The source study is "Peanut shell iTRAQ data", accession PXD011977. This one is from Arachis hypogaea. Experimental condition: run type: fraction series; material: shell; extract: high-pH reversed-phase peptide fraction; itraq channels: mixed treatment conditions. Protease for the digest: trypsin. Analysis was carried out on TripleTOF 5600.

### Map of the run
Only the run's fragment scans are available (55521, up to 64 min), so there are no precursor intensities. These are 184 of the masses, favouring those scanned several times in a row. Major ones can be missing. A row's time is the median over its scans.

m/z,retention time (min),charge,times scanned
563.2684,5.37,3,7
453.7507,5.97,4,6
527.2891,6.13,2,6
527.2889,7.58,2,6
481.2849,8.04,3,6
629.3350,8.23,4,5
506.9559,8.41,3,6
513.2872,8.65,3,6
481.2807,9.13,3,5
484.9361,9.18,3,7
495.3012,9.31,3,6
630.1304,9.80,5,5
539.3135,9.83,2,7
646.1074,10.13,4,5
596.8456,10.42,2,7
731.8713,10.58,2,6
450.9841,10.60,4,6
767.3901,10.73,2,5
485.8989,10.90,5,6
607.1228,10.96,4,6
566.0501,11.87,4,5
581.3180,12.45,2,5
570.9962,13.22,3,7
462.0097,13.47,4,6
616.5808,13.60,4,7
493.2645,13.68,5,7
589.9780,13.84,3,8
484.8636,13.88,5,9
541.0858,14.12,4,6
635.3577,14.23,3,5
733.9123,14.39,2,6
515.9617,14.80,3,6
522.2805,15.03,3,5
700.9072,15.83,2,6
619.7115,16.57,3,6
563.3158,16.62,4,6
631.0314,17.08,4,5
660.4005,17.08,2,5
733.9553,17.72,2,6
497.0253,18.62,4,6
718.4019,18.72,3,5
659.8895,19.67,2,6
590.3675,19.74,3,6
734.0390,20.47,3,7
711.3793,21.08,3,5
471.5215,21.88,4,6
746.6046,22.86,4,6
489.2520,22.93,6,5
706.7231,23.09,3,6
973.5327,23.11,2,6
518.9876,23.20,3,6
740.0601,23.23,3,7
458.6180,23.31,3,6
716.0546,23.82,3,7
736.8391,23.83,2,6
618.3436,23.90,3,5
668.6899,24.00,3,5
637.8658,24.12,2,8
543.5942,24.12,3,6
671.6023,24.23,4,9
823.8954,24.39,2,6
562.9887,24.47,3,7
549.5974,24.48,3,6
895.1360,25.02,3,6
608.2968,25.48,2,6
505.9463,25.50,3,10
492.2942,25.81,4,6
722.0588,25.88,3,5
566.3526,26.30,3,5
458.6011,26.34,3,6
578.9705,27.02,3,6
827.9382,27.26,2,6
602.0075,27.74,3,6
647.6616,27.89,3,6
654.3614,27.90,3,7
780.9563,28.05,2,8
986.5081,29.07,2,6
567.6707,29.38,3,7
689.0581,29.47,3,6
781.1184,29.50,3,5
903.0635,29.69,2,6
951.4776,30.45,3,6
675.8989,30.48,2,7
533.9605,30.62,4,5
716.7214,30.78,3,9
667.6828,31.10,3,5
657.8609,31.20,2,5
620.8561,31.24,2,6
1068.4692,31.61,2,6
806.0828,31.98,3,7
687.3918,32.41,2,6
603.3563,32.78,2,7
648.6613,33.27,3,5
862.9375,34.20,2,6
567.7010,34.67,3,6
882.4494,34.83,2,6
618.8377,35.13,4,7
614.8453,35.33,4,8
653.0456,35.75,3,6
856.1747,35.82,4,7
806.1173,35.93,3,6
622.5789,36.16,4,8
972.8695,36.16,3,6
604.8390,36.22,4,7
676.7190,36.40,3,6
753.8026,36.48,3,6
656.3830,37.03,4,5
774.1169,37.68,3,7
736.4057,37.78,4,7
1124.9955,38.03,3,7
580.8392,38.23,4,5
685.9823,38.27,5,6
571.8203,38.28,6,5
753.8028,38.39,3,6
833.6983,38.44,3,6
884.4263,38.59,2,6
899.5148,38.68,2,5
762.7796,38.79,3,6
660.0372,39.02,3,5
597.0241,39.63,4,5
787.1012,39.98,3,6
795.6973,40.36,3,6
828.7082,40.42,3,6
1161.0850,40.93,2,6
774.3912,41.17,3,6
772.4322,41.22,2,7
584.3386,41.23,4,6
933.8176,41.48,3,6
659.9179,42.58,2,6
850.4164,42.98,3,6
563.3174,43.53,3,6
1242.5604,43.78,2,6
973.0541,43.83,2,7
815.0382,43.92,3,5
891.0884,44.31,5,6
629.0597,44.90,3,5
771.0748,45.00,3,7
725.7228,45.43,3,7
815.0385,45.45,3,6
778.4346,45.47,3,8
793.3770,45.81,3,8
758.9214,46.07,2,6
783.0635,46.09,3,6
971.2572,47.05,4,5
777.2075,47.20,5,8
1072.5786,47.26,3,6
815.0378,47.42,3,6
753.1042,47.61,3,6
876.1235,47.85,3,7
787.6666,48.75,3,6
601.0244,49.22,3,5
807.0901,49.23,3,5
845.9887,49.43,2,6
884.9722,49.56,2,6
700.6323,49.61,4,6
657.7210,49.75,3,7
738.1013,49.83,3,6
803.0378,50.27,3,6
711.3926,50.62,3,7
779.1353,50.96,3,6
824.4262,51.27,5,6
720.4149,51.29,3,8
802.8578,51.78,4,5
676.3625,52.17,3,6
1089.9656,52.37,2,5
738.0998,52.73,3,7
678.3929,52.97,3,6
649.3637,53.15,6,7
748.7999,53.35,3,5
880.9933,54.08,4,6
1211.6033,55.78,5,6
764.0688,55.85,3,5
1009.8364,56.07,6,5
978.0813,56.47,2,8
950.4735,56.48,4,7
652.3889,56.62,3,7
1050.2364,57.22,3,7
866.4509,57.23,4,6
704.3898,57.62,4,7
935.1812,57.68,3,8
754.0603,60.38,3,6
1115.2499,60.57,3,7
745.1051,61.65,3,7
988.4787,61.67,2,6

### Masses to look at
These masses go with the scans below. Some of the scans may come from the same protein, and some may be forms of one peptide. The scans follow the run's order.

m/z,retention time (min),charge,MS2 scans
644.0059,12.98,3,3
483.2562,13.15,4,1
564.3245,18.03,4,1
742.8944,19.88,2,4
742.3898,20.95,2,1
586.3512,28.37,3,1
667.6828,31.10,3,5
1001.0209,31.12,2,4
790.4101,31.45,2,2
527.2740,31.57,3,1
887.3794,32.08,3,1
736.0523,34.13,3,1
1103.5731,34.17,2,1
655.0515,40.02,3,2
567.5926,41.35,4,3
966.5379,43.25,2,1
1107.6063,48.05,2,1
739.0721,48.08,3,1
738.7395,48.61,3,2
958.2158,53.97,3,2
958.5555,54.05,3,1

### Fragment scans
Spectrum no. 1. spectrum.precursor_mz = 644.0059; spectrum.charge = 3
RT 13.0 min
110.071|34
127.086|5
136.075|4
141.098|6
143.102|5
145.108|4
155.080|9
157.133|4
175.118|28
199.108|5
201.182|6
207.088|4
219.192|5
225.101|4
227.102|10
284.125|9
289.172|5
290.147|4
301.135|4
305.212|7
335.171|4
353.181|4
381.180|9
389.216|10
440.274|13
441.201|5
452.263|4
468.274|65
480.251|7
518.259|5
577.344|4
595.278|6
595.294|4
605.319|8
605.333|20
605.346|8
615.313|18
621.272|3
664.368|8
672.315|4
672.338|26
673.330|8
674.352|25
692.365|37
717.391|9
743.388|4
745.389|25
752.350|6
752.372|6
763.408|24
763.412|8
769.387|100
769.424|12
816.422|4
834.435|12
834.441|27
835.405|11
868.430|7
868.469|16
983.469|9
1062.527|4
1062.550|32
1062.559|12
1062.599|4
Interpreted peaks: [(175.12, "y1 +R"), (290.15, "y2 +D"), (389.22, "y3 +V"), (518.26, "y4 +E"), (615.31, "y5 +P"), (672.34, "y6 +G"), (769.39, "y7 +P"), (868.47, "y8 +V"), (983.47, "y9 +D"), (468.27, "b1 +(itraq8)-Y"), (605.33, "b2 +H"), (692.37, "b3 +S"), (763.41, "b4 +A"), (834.44, "b5 +A"), (1062.55, "b7 +ID"), (752.35, "y7-17"), (674.35, "b3-18"), (745.39, "b4-18"), (816.42, "b5-18"), (440.27, "a1"), (577.34, "a2"), (664.37, "a3"), (127.09, "PG-28 internal"), (155.08, "PG internal"), (199.11, "PE-28 internal"), (207.09, "HS-18 internal"), (225.10, "HS internal"), (227.10, "PE internal"), (284.13, "GPE internal"), (381.18, "PGPE internal"), (441.20, "PEVD internal"), (595.28, "PGPEVD internal"), (110.07, "imm(H)"), (136.08, "imm(Y)"), (305.21, "tag ion")]
Peptide: (itraq8)-YHSAAIDVPGPEVDR, probability 0.99
From: 3-cyanoalanine hydratase (Ahy_B03g066445, A0A445A437)

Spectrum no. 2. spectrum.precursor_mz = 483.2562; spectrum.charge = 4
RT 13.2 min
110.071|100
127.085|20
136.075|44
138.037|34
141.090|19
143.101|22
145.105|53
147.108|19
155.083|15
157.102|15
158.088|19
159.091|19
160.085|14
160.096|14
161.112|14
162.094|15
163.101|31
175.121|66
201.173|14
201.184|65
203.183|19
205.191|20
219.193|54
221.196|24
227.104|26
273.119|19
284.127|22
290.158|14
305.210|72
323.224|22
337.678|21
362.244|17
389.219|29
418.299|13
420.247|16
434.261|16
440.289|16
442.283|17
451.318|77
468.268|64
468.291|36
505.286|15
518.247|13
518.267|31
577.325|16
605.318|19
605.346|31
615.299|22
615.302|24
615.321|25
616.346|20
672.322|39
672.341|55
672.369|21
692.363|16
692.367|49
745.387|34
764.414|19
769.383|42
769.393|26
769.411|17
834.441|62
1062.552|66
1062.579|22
The same neutral mass as scan 1, in a different charge state and at about the same time. Recurring here: scan 1's b5, b7, y1, y3, y4, y5, y6 and y7.
Interpreted peaks: [(175.12, "y1 +R"), (389.22, "y3 +VD"), (518.25, "y4 +E"), (615.30, "y5 +P"), (672.32, "y6 +G"), (769.38, "y7 +P"), (468.27, "b1 +(itraq8)-Y"), (605.35, "b2 +H"), (692.37, "b3 +S"), (834.44, "b5 +AA"), (1062.55, "b7 +ID"), (273.12, "y2-17"), (337.68, "b3-18(2+)"), (745.39, "b4-18"), (440.29, "a1"), (110.07, "imm(H)"), (136.08, "imm(Y)"), (305.21, "tag ion")]
Peptide: (itraq8)-YHSAAIDVPGPEVDR, probability 0.99
From: 3-cyanoalanine hydratase (Ahy_B03g066445, A0A445A437)

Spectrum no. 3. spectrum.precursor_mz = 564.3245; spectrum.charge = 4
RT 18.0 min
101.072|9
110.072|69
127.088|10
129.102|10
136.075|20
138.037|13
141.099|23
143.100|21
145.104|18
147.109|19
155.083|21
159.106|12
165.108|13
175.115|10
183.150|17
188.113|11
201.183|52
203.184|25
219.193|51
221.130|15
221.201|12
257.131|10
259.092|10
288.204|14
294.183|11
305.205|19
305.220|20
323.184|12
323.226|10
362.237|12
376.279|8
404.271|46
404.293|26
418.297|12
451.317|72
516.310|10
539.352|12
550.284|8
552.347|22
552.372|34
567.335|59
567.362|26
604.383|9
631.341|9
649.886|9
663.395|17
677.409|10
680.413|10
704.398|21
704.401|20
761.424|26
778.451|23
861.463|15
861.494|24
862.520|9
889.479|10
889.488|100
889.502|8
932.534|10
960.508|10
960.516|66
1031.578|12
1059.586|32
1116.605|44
Interpreted peaks: [(451.32, "y1 +K(itraq8)"), (680.41, "y3 +QT"), (567.34, "b2 +(itraq8)-VY"), (704.40, "b3 +H"), (761.42, "b4 +G"), (889.48, "b5 +Q"), (960.52, "b6 +A"), (1059.59, "b7 +V"), (1116.61, "b8 +G"), (663.40, "y3-17"), (376.28, "a1"), (539.35, "a2"), (110.07, "imm(H)"), (136.08, "imm(Y)")]
Peptide: (itraq8)-VYHGQAVGPITFQTK(itraq8), probability 0.99
From: Sulfurtransferase (Ahy_B08g090687, A0A444Y0H7)

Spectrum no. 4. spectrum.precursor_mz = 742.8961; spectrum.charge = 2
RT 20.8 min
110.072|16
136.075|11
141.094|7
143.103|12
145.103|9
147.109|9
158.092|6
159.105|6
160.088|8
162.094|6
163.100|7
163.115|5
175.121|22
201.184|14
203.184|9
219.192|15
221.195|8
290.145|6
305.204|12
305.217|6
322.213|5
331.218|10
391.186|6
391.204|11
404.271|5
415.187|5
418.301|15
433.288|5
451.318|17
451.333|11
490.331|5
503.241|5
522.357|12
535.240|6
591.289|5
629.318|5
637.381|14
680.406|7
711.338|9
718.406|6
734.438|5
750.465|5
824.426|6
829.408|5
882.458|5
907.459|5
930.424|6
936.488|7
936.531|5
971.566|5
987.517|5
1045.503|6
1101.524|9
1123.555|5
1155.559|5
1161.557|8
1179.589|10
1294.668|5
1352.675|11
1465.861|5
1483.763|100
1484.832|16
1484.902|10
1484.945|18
Interpreted peaks: [(175.12, "y1 +R"), (391.19, "y3 +SE"), (936.49, "y8"), (718.41, "b4"), (158.09, "y1-17"), (1483.76, "precursor")]
Peptide: (itraq8)-QDLGLFDSER selected as M+1, probability 0.55 / (itraq8)-PTGSRFGSTDR, probability 0.10
From: Stromal processing peptidase, chloroplastic (Ahy_B05g078707, A0A444Z7U2), if the peptide is right

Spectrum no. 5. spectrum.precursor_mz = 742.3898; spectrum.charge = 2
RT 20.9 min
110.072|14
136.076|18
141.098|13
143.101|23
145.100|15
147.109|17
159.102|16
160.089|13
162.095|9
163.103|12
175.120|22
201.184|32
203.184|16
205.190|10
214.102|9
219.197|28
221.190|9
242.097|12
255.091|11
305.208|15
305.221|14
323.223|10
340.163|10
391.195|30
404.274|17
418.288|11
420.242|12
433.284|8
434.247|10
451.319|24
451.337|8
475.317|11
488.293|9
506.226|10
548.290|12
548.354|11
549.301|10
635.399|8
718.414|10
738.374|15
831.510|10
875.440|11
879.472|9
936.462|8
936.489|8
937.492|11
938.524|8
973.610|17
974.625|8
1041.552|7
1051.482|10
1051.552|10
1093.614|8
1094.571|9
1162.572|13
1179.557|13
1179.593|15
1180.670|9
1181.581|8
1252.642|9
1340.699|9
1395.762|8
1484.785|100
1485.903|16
Interpreted peaks: [(175.12, "y1 +R"), (391.20, "y3 +SE"), (506.23, "y4 +D"), (936.49, "y8"), (548.29, "b2 +(itraq8)-QD"), (718.41, "b4 +LG"), (831.51, "b5 +L")]
Peptide: (itraq8)-QDLGLFDSER, probability 0.70
From: Stromal processing peptidase, chloroplastic (Ahy_B05g078707, A0A444Z7U2), if the peptide is right

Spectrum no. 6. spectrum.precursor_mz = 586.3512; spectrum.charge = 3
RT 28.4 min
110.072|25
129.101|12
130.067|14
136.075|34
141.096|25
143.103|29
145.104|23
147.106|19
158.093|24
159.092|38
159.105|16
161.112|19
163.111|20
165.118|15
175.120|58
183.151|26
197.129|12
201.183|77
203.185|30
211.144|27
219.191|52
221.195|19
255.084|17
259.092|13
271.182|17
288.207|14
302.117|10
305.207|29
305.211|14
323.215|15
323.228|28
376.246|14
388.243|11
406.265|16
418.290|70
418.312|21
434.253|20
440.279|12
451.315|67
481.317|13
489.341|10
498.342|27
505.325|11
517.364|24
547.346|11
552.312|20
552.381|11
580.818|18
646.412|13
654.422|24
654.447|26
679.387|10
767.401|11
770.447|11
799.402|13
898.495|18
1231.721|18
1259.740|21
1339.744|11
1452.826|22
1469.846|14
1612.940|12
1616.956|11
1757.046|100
Interpreted peaks: [(175.12, "y1 +R"), (288.21, "y2 +I"), (498.34, "y4 +PL"), (654.42, "y6 +GV"), (898.50, "y8 +ED"), (1339.74, "y11 +VWR"), (418.29, "b1 +(itraq8)-I"), (517.36, "b2 +V"), (552.31, "b6(2+)"), (580.82, "b7(2+) +G"), (1469.85, "b10 +VPL"), (158.09, "y1-17"), (481.32, "y4-17"), (1452.83, "b10-17"), (159.09, "imm(W)"), (305.21, "tag ion")]
Peptide: (itraq8)-IVWREDGVPLIR, probability 0.99
From: Phosphoribosylglycinamide formyltransferase, chloroplastic (Ahy_A06g028977, A0A445CS42)

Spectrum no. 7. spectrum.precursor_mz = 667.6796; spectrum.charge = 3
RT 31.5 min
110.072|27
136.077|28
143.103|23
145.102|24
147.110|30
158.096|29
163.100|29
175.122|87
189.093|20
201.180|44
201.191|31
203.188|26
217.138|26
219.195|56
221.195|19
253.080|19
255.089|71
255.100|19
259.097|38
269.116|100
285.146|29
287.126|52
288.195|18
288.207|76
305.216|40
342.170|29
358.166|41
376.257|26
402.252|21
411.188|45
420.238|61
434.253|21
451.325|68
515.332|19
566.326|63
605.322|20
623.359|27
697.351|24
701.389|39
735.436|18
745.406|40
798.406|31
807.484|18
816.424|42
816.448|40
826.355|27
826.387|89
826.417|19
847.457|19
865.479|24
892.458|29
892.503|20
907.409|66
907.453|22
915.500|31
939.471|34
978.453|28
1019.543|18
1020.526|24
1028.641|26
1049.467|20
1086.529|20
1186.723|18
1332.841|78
Interpreted peaks: [(175.12, "y1 +R"), (745.41, "y7"), (892.46, "y8 +F"), (566.33, "b2 +(itraq8)-FN")]
Peptide: (itraq8)-FNPDSPFFASGNLQR, probability 0.90
From: C2H2-type domain-containing protein (Ahy_B06g084750, A0A444YSN5)

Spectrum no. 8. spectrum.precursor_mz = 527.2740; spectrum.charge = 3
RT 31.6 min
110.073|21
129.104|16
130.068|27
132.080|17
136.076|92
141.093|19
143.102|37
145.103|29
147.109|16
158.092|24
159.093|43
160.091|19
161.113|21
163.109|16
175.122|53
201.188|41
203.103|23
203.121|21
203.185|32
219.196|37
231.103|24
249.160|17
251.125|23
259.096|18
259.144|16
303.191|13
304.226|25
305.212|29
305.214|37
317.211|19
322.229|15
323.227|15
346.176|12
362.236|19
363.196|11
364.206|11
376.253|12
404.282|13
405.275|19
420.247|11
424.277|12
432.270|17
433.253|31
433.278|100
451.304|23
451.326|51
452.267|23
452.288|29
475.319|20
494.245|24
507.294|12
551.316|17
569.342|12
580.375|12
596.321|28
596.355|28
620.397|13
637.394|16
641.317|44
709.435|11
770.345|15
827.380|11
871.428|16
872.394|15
Interpreted peaks: [(175.12, "y1 +R"), (363.20, "y3 +ST"), (494.25, "y4 +M"), (641.32, "y5 +F"), (770.35, "y6 +E"), (433.28, "b1 +(itraq8)-Q"), (709.44, "b3 +YL"), (158.09, "y1-17"), (259.14, "y2-17"), (346.18, "y3-17"), (405.28, "a1"), (136.08, "imm(Y)")]
Peptide: (itraq8)-QYLTEFMSTR, probability 0.99
From: PsbP C-terminal domain-containing protein (Ahy_A02g009631, A0A445EHP2)

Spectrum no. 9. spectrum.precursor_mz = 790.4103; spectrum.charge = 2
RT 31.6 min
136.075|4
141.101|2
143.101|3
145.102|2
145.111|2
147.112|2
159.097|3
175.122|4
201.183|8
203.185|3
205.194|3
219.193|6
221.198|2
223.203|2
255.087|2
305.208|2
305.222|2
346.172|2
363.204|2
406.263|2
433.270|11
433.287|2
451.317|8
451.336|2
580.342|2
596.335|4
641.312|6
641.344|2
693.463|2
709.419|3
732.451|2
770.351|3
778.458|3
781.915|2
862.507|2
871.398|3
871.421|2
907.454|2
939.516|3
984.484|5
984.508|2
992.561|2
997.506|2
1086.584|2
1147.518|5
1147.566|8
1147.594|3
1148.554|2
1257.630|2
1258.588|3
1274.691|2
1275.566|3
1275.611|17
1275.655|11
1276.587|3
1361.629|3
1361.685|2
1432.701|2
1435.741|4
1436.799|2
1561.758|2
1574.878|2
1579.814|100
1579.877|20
Same neutral mass as scan 8, in a different charge state and at about the same time. Recurring here: that scan's b1, b3, y1, y3, y5 and y6.
Interpreted peaks: [(175.12, "y1 +R"), (363.20, "y3 +ST"), (641.31, "y5 +FM"), (770.35, "y6 +E"), (871.40, "y7 +T"), (984.48, "y8 +L"), (1147.57, "y9 +Y"), (433.27, "b1 +(itraq8)-Q"), (596.34, "b2 +Y"), (709.42, "b3 +L"), (939.52, "b5 +TE"), (1086.58, "b6 +F"), (346.17, "y3-17"), (1579.81, "precursor"), (136.08, "imm(Y)")]
Peptide: (itraq8)-QYLTEFMSTR, probability 0.99
From: PsbP C-terminal domain-containing protein (Ahy_A02g009631, A0A445EHP2)

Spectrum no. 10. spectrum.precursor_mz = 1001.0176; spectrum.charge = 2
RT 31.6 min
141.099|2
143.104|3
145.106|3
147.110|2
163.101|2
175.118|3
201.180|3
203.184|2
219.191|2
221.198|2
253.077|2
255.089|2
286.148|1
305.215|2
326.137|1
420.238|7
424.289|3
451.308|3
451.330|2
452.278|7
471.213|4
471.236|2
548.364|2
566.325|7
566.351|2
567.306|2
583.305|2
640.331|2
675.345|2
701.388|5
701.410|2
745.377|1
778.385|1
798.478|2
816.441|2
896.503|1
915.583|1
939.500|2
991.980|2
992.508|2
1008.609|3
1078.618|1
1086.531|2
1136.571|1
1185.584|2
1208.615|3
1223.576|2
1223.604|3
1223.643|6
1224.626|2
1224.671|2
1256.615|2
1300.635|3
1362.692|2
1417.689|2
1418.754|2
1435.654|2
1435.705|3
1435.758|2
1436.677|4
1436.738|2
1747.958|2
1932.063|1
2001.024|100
Interpreted peaks: [(175.12, "y1 +R"), (745.38, "y7"), (1136.57, "y10 +PFF"), (1223.60, "y11 +S"), (1435.71, "y13 +PD"), (452.28, "b1 +(itraq8)-F"), (566.33, "b2 +N"), (778.39, "b4 +PD"), (1256.62, "b8"), (286.15, "y2-17"), (1417.69, "y13-18"), (424.29, "a1"), (991.98, "precursor-18(2+)"), (992.51, "precursor-17(2+)")]
Peptide: (itraq8)-FNPDSPFFASGNLQR, probability 0.90
From: C2H2-type domain-containing protein (Ahy_B06g084750, A0A444YSN5)

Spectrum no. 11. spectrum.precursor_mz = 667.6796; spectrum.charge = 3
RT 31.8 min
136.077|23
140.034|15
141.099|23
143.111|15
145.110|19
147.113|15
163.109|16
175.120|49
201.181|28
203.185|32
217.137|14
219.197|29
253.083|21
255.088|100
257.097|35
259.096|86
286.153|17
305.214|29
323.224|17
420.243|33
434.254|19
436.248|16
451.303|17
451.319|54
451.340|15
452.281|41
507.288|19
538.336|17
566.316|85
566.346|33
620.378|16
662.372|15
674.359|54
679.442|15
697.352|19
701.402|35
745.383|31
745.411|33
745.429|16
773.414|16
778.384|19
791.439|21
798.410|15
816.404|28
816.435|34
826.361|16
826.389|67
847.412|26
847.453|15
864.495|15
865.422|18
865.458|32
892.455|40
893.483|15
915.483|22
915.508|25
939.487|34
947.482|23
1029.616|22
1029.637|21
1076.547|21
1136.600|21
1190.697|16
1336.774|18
The same precursor as scan 7 and at about the same time. Recurring here: scan 7's b2, y1 and y8.
Interpreted peaks: [(175.12, "y1 +R"), (674.36, "y6"), (745.38, "y7 +A"), (892.46, "y8 +F"), (1136.60, "y10 +PF"), (452.28, "b1 +(itraq8)-F"), (566.32, "b2 +N"), (865.42, "b5 +PDS"), (286.15, "y2-17"), (847.41, "b5-18"), (538.34, "a2"), (305.21, "tag ion")]
Peptide: (itraq8)-FNPDSPFFASGNLQR, probability 0.99
From: C2H2-type domain-containing protein (Ahy_B06g084750, A0A444YSN5)

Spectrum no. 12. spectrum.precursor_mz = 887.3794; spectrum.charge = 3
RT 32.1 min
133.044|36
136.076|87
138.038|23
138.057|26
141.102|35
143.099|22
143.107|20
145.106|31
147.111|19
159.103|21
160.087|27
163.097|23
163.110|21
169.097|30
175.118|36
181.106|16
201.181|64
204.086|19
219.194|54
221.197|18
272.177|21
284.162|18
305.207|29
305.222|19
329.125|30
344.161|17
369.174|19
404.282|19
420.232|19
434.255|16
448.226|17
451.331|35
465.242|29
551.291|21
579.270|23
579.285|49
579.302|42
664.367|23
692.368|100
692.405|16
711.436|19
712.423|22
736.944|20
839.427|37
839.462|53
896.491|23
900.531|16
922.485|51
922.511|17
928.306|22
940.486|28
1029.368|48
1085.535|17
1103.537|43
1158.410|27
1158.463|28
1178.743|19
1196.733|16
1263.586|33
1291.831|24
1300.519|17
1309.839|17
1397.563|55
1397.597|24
Interpreted peaks: [(175.12, "y1 +R"), (181.11, "y2(2+) +W"), (448.23, "y3 +S"), (928.31, "y6 +C(cam)C(cam)C(cam)"), (1029.37, "y7 +T"), (1158.41, "y8 +E"), (1397.56, "y11 +PAA"), (465.24, "b1 +(itraq8)-C(cam)"), (579.29, "b2 +N"), (692.37, "b3 +L"), (839.43, "b4 +F"), (940.49, "b5 +T"), (1103.54, "b6 +Y"), (1263.59, "b7 +C(cam)"), (922.49, "b5-18"), (1085.54, "b6-18"), (551.29, "a2"), (664.37, "a3"), (329.13, "C(cam)PA internal"), (369.17, "PAAE internal"), (133.04, "imm(C(cam))"), (136.08, "imm(Y)")]
Peptide: (itraq8)-C(cam)NLFTYC(cam)PAAETC(cam)C(cam)C(cam)SWR, probability 0.99
From: Cysteine proteinase (Ahy_A07g034559, A0A445CC66)

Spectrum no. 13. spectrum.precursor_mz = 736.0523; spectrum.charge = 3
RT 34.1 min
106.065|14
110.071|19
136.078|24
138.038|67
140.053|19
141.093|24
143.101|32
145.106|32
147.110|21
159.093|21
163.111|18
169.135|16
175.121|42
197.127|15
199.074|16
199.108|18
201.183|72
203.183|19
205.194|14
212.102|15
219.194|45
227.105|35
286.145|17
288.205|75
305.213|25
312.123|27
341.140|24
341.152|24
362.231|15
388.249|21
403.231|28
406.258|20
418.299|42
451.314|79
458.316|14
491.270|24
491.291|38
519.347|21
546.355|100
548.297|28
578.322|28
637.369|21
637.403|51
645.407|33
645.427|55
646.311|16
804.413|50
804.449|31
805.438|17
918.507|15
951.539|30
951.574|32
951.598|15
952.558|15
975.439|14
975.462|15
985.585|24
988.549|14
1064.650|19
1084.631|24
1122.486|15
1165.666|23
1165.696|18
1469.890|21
Interpreted peaks: [(175.12, "y1 +R"), (288.21, "y2 +L"), (403.23, "y3 +D"), (646.31, "y5 +QN(deam)"), (975.44, "y8 +AEE"), (1122.49, "y9 +F"), (418.30, "b1 +(itraq8)-L"), (546.36, "b2 +Q"), (645.43, "b3 +V"), (1084.63, "b7"), (305.21, "tag ion")]
Peptide: (itraq8)-LQVPENVFAEEQN(deam)DLR, probability 0.90 / (itraq8)-LQVPENVFAEEQ(deam)NDLR, probability 0.10
From: PsbP C-terminal domain-containing protein (Ahy_A02g009631, A0A445EHP2)

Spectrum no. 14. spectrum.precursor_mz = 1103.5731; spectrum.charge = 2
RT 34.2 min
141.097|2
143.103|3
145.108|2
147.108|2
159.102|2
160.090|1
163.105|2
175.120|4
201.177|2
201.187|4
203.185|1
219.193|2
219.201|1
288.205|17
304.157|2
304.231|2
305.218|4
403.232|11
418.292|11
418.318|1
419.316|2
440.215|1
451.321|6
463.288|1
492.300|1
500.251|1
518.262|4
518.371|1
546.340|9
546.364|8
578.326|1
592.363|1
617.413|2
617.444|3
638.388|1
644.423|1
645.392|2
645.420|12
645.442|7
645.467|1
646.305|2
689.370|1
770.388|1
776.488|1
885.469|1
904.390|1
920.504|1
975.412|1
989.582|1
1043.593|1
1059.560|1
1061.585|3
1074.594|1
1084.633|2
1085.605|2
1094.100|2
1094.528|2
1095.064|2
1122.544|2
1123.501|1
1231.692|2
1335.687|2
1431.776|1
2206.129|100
The same neutral mass as scan 13, in a different charge state and at about the same time. The peaks in common include scan 13's b1, b2, b3, b7, y1, y2, y3 and y5.
Interpreted peaks: [(175.12, "y1 +R"), (288.21, "y2 +L"), (403.23, "y3 +D"), (518.26, "y4 +N(deam)"), (646.31, "y5 +Q"), (904.39, "y7 +EE"), (418.29, "b1 +(itraq8)-L"), (546.36, "b2 +Q"), (645.42, "b3 +V"), (1084.63, "b7"), (1231.69, "b8 +F"), (1431.78, "b10 +AE"), (500.25, "y4-18"), (1095.06, "precursor-17(2+)"), (2206.13, "precursor"), (440.22, "VPEN internal")]
Peptide: (itraq8)-LQVPENVFAEEQN(deam)DLR, probability 0.95
From: PsbP C-terminal domain-containing protein (Ahy_A02g009631, A0A445EHP2)

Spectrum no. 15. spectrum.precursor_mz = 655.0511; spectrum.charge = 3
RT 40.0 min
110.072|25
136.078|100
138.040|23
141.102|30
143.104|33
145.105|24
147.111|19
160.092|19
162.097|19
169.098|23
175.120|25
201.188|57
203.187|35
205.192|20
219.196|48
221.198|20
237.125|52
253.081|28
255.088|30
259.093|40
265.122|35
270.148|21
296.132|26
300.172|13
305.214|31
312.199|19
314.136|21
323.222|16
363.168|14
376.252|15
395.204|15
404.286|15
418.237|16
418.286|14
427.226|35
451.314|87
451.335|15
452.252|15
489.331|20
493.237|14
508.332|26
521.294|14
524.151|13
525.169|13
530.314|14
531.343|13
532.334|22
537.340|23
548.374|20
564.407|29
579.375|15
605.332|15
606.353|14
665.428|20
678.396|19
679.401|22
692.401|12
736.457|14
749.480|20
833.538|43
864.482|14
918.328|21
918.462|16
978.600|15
Interpreted peaks: [(451.31, "y1 +K(itraq8)"), (564.41, "y2 +L"), (833.54, "y5 +PAT"), (736.46, "y11(2+)"), (265.12, "b2 +TY"), (605.33, "b5 +LNL"), (918.46, "b8 +PSE"), (237.13, "a2"), (270.15, "PAT internal"), (314.14, "PSE internal"), (136.08, "imm(Y)"), (305.21, "tag ion")]
Peptide: TYLNLPSEIVPATLK(itraq8), probability 0.99
From: Plectin/eS10 N-terminal domain-containing protein (Ahy_A05g022447, A0A445D0P5)

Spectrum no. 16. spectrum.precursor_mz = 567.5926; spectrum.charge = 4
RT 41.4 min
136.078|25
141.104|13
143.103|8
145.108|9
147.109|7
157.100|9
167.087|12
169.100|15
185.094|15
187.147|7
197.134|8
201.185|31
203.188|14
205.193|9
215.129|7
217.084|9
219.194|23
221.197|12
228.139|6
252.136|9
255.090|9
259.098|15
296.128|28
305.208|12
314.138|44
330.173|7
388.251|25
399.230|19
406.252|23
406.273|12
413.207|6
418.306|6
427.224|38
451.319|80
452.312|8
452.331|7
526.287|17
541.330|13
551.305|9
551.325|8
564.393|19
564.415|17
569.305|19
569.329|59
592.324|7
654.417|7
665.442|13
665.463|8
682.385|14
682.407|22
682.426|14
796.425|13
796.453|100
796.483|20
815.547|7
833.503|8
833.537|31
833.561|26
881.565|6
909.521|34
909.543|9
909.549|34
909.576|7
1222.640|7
Compared with scan 15, the neutral mass is about 304.21 Da heavier. The peaks in common include scan 15's y1, y2 and y5. Shifted by that mass: that scan's b2 to 569.33, b5 to 909.54.
Interpreted peaks: [(451.32, "y1 +K(itraq8)"), (564.39, "y2 +L"), (665.44, "y3 +T"), (833.54, "y5 +PA"), (406.25, "b1 +(itraq8)-T"), (569.33, "b2 +Y"), (682.41, "b3 +L"), (796.45, "b4 +N"), (909.54, "b5 +L"), (1222.64, "b8 +PSE"), (551.31, "b2-18"), (541.33, "a2"), (654.42, "a3"), (526.29, "PSEIV internal"), (136.08, "imm(Y)")]
Peptide: (itraq8)-TYLNLPSEIVPATLK(itraq8), probability 0.99
From: Plectin/eS10 N-terminal domain-containing protein (Ahy_A05g022447, A0A445D0P5)

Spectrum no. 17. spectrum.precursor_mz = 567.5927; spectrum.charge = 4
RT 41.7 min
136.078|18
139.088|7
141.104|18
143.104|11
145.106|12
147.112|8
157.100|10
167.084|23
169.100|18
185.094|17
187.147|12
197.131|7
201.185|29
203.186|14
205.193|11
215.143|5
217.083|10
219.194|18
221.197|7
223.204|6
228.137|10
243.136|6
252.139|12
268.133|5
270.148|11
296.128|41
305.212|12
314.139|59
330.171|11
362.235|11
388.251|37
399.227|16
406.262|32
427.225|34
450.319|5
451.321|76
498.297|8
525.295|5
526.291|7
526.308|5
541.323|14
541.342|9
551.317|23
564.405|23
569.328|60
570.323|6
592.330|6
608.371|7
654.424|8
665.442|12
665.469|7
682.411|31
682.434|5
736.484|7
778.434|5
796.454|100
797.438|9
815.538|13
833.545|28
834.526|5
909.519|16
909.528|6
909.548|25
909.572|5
Same precursor as scan 16 and at about the same time. The peaks in common include that scan's b1, b2, b3, b4, b5, y1, y2 and y5.
Interpreted peaks: [(451.32, "y1 +K(itraq8)"), (564.41, "y2 +L"), (736.48, "y4 +AT"), (833.55, "y5 +P"), (406.26, "b1 +(itraq8)-T"), (569.33, "b2 +Y"), (682.41, "b3 +L"), (796.45, "b4 +N"), (909.53, "b5 +L"), (815.54, "y5-18"), (551.32, "b2-18"), (778.43, "b4-18"), (541.32, "a2"), (654.42, "a3"), (141.10, "PA-28 internal"), (157.10, "PS-28 internal"), (167.08, "PS-18 internal"), (169.10, "PA internal"), (185.09, "PS internal"), (197.13, "VP internal"), (217.08, "SE internal"), (228.14, "LN internal"), (243.14, "EI internal"), (270.15, "PAT internal"), (526.29, "PSEIV internal"), (136.08, "imm(Y)"), (305.21, "tag ion")]
Peptide: (itraq8)-TYLNLPSEIVPATLK(itraq8), probability 0.99
From: Plectin/eS10 N-terminal domain-containing protein (Ahy_A05g022447, A0A445D0P5)

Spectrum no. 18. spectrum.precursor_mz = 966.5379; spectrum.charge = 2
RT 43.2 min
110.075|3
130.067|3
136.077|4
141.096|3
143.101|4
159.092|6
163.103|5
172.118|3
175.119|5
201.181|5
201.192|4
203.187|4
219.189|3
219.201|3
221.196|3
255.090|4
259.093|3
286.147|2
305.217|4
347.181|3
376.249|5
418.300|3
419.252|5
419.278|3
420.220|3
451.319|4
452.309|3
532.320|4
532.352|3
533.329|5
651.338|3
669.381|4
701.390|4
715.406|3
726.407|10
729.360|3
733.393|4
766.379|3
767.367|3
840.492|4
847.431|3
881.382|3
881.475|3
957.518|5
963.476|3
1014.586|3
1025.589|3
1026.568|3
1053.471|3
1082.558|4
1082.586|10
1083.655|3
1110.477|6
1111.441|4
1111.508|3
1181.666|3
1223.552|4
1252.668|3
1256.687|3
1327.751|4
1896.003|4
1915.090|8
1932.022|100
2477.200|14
Interpreted peaks: [(175.12, "y1 +R"), (701.39, "y6"), (1014.59, "y9 +ITV"), (419.25, "b1 +(itraq8)-N"), (733.39, "b3 +WQ"), (847.43, "b4 +N"), (1181.67, "y11-18"), (957.52, "precursor-18(2+)"), (159.09, "imm(W)")]
Peptide: (itraq8)-NWQNAITVAVQEVR, probability 0.90
From: Stromal processing peptidase, chloroplastic (Ahy_B05g078707, A0A444Z7U2)

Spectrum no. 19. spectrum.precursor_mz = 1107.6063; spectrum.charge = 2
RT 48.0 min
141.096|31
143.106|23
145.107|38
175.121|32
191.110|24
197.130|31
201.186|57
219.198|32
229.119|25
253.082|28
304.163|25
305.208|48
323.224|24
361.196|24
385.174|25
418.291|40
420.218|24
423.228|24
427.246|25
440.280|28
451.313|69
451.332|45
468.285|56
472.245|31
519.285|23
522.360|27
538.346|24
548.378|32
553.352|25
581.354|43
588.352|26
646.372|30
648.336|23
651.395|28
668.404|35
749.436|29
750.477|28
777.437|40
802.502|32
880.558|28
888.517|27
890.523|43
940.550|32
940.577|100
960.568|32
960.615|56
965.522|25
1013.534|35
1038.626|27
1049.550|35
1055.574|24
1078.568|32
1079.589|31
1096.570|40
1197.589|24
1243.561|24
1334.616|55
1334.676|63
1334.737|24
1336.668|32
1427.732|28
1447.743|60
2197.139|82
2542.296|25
Interpreted peaks: [(175.12, "y1 +R"), (1049.55, "y8"), (1334.68, "y11 +GVE"), (1447.74, "y12 +L"), (468.29, "b1 +(itraq8)-Y"), (581.35, "b2 +L"), (668.40, "b3 +S"), (880.56, "b5 +VL"), (749.44, "b4-18"), (440.28, "a1")]
Peptide: (itraq8)-YLSVLGVENNQLYELR, probability 0.90
From: a variant or close relative of PsbP C-terminal domain-containing protein (Ahy_A02g009631, A0A445EHP2)

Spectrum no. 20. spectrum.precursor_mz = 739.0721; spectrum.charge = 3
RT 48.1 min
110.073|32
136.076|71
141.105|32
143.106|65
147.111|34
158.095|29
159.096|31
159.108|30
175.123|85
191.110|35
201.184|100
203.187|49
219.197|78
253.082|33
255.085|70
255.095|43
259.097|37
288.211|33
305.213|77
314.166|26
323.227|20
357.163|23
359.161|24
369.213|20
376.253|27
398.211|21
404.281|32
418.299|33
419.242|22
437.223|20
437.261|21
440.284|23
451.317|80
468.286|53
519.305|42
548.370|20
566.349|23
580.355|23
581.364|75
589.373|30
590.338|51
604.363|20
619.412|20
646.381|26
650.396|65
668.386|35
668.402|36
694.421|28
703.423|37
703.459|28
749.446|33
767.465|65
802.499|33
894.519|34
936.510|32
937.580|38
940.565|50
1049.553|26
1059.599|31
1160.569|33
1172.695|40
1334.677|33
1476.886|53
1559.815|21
Interpreted peaks: [(175.12, "y1 +R"), (1049.55, "y8"), (1334.68, "y11 +GVE"), (468.29, "b1 +(itraq8)-Y"), (581.36, "b2 +L"), (668.39, "b3 +S"), (767.47, "b4 +V"), (937.58, "b6 +LG"), (158.10, "y1-17"), (1160.57, "y9-18"), (650.40, "b3-18"), (749.45, "b4-18"), (440.28, "a1"), (136.08, "imm(Y)"), (305.21, "tag ion")]
Peptide: (itraq8)-YLSVLGVENNQLYELR selected as M+1, probability 0.85
From: a variant or close relative of PsbP C-terminal domain-containing protein (Ahy_A02g009631, A0A445EHP2)

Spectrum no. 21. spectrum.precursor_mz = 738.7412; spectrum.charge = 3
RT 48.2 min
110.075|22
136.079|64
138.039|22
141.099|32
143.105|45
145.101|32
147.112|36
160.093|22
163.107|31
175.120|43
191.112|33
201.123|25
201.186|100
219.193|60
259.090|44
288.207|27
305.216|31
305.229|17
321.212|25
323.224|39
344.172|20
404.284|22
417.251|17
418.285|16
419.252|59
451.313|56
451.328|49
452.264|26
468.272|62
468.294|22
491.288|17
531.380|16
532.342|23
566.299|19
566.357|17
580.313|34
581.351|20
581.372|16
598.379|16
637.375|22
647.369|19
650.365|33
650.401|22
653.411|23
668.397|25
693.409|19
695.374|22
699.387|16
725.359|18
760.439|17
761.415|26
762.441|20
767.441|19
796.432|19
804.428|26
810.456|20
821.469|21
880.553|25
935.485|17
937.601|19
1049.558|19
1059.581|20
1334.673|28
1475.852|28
Same neutral mass as scan 19, in a different charge state and at about the same time. The peaks in common include that scan's b2, b3, b5, y1, y8 and y11.
Interpreted peaks: [(175.12, "y1 +R"), (288.21, "y2 +L"), (417.25, "y3 +E"), (580.31, "y4 +Y"), (693.41, "y5 +L"), (821.47, "y6 +Q"), (935.49, "y7 +N"), (1049.56, "y8 +N"), (1334.67, "y11 +GVE"), (468.27, "b1 +(itraq8)-Y"), (581.35, "b2 +L"), (668.40, "b3 +S"), (880.55, "b5 +VL"), (804.43, "y6-17"), (136.08, "imm(Y)"), (305.22, "tag ion")]
Peptide: (itraq8)-YLSVLGVENNQLYELR, probability 0.99
From: a variant or close relative of PsbP C-terminal domain-containing protein (Ahy_A02g009631, A0A445EHP2)

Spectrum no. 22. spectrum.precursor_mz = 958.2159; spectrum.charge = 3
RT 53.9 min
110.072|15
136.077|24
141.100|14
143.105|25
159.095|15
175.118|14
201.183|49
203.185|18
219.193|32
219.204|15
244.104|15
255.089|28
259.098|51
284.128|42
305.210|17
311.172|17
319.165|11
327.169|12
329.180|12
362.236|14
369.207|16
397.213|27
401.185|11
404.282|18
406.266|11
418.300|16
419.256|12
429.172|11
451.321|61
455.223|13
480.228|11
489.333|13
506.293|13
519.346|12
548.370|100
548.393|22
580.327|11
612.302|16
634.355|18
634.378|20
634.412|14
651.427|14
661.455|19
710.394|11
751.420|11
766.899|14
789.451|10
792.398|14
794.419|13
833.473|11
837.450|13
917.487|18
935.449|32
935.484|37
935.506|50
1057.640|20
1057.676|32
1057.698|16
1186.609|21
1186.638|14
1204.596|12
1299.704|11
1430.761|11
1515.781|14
Interpreted peaks: [(451.32, "y1 +K(itraq8)"), (548.37, "y2 +P"), (661.46, "y3 +L"), (1057.64, "y7"), (406.27, "b1 +(itraq8)-T"), (519.35, "b2 +L"), (634.38, "b3 +D"), (935.48, "b5 +WD"), (1204.60, "b8 +PAT"), (1186.61, "b8-18"), (1299.70, "b9-18"), (1515.78, "b11-17"), (397.21, "IPGE internal")]
Peptide: (itraq8)-TLDWDPATLNTLGIPGEILPK(itraq8), probability 0.90
From: glycerol kinase (Ahy_A09g045737, A0A445BN08)

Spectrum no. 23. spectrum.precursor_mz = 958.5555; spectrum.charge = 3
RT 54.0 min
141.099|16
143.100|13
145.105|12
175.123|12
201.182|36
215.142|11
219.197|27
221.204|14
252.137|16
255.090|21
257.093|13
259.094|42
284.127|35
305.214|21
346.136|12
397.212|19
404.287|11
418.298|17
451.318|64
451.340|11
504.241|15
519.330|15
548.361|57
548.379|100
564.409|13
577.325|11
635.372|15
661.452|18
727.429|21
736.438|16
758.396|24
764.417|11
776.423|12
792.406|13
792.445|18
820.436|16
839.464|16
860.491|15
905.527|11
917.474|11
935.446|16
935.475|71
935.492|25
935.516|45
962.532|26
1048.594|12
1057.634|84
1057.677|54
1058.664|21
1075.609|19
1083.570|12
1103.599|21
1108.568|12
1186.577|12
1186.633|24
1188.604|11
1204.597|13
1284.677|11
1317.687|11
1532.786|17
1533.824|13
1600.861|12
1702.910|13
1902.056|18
Interpreted peaks: [(451.32, "y1 +K(itraq8)"), (548.38, "y2 +P"), (661.45, "y3 +L"), (1057.68, "y7"), (820.44, "b4"), (935.48, "b5 +D"), (1204.60, "b8 +PAT"), (1317.69, "b9 +L"), (1532.79, "b11 +NT"), (1702.91, "b13 +LG"), (917.47, "b5-18"), (305.21, "tag ion")]
Peptide: (itraq8)-TLDWDPATLNTLGIPGEILPK(itraq8) selected as M+1, probability 0.98
From: glycerol kinase (Ahy_A09g045737, A0A445BN08)

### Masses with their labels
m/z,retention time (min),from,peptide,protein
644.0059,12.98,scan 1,(itraq8)-YHSAAIDVPGPEVDR,3-cyanoalanine hydratase (A0A445A437)
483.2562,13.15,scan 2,(itraq8)-YHSAAIDVPGPEVDR,3-cyanoalanine hydratase (A0A445A437)
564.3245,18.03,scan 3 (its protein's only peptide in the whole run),(itraq8)-VYHGQAVGPITFQTK(itraq8),Sulfurtransferase (A0A444Y0H7) (rests on one peptide)
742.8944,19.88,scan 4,(itraq8)-QDLGLFDSER selected as M+1 (uncertain),"Stromal processing peptidase, chloroplastic (A0A444Z7U2), if the peptide is right"
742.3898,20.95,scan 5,(itraq8)-QDLGLFDSER (uncertain),"Stromal processing peptidase, chloroplastic (A0A444Z7U2), if the peptide is right"
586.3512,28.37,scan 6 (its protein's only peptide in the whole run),(itraq8)-IVWREDGVPLIR,"Phosphoribosylglycinamide formyltransferase, chloroplastic (A0A445CS42) (rests on one peptide)"
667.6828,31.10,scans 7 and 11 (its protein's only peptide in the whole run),(itraq8)-FNPDSPFFASGNLQR,C2H2-type domain-containing protein (A0A444YSN5) (rests on one peptide)
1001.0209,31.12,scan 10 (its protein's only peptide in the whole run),(itraq8)-FNPDSPFFASGNLQR,C2H2-type domain-containing protein (A0A444YSN5) (rests on one peptide)
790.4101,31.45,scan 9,(itraq8)-QYLTEFMSTR,PsbP C-terminal domain-containing protein (A0A445EHP2)
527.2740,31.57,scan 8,(itraq8)-QYLTEFMSTR,PsbP C-terminal domain-containing protein (A0A445EHP2)
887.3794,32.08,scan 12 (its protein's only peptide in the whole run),(itraq8)-C(cam)NLFTYC(cam)PAAETC(cam)C(cam)C(cam)SWR,Cysteine proteinase (A0A445CC66) (rests on one peptide)
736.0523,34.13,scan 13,(itraq8)-LQVPENVFAEEQN(deam)DLR (site uncertain),PsbP C-terminal domain-containing protein (A0A445EHP2)
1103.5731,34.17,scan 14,(itraq8)-LQVPENVFAEEQN(deam)DLR,PsbP C-terminal domain-containing protein (A0A445EHP2)
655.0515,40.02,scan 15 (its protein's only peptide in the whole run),TYLNLPSEIVPATLK(itraq8),Plectin/eS10 N-terminal domain-containing protein (A0A445D0P5) (rests on one peptide)
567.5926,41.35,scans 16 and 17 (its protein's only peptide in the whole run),(itraq8)-TYLNLPSEIVPATLK(itraq8),Plectin/eS10 N-terminal domain-containing protein (A0A445D0P5) (rests on one peptide)
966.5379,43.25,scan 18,(itraq8)-NWQNAITVAVQEVR,"Stromal processing peptidase, chloroplastic (A0A444Z7U2)"
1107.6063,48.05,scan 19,(itraq8)-YLSVLGVENNQLYELR,a variant or close relative of PsbP C-terminal domain-containing protein (A0A445EHP2)
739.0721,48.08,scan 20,(itraq8)-YLSVLGVENNQLYELR selected as M+1,a variant or close relative of PsbP C-terminal domain-containing protein (A0A445EHP2)
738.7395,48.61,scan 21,(itraq8)-YLSVLGVENNQLYELR,a variant or close relative of PsbP C-terminal domain-containing protein (A0A445EHP2)
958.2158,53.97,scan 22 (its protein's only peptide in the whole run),(itraq8)-TLDWDPATLNTLGIPGEILPK(itraq8),glycerol kinase (A0A445BN08) (rests on one peptide)
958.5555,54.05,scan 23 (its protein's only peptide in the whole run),(itraq8)-TLDWDPATLNTLGIPGEILPK(itraq8) selected as M+1,glycerol kinase (A0A445BN08) (rests on one peptide)

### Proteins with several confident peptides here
- Scans 8, 9, 13, 14, 19, 20 and 21: 3 peptides of PsbP C-terminal domain-containing protein (Ahy_A02g009631, A0A445EHP2) or of its close relatives.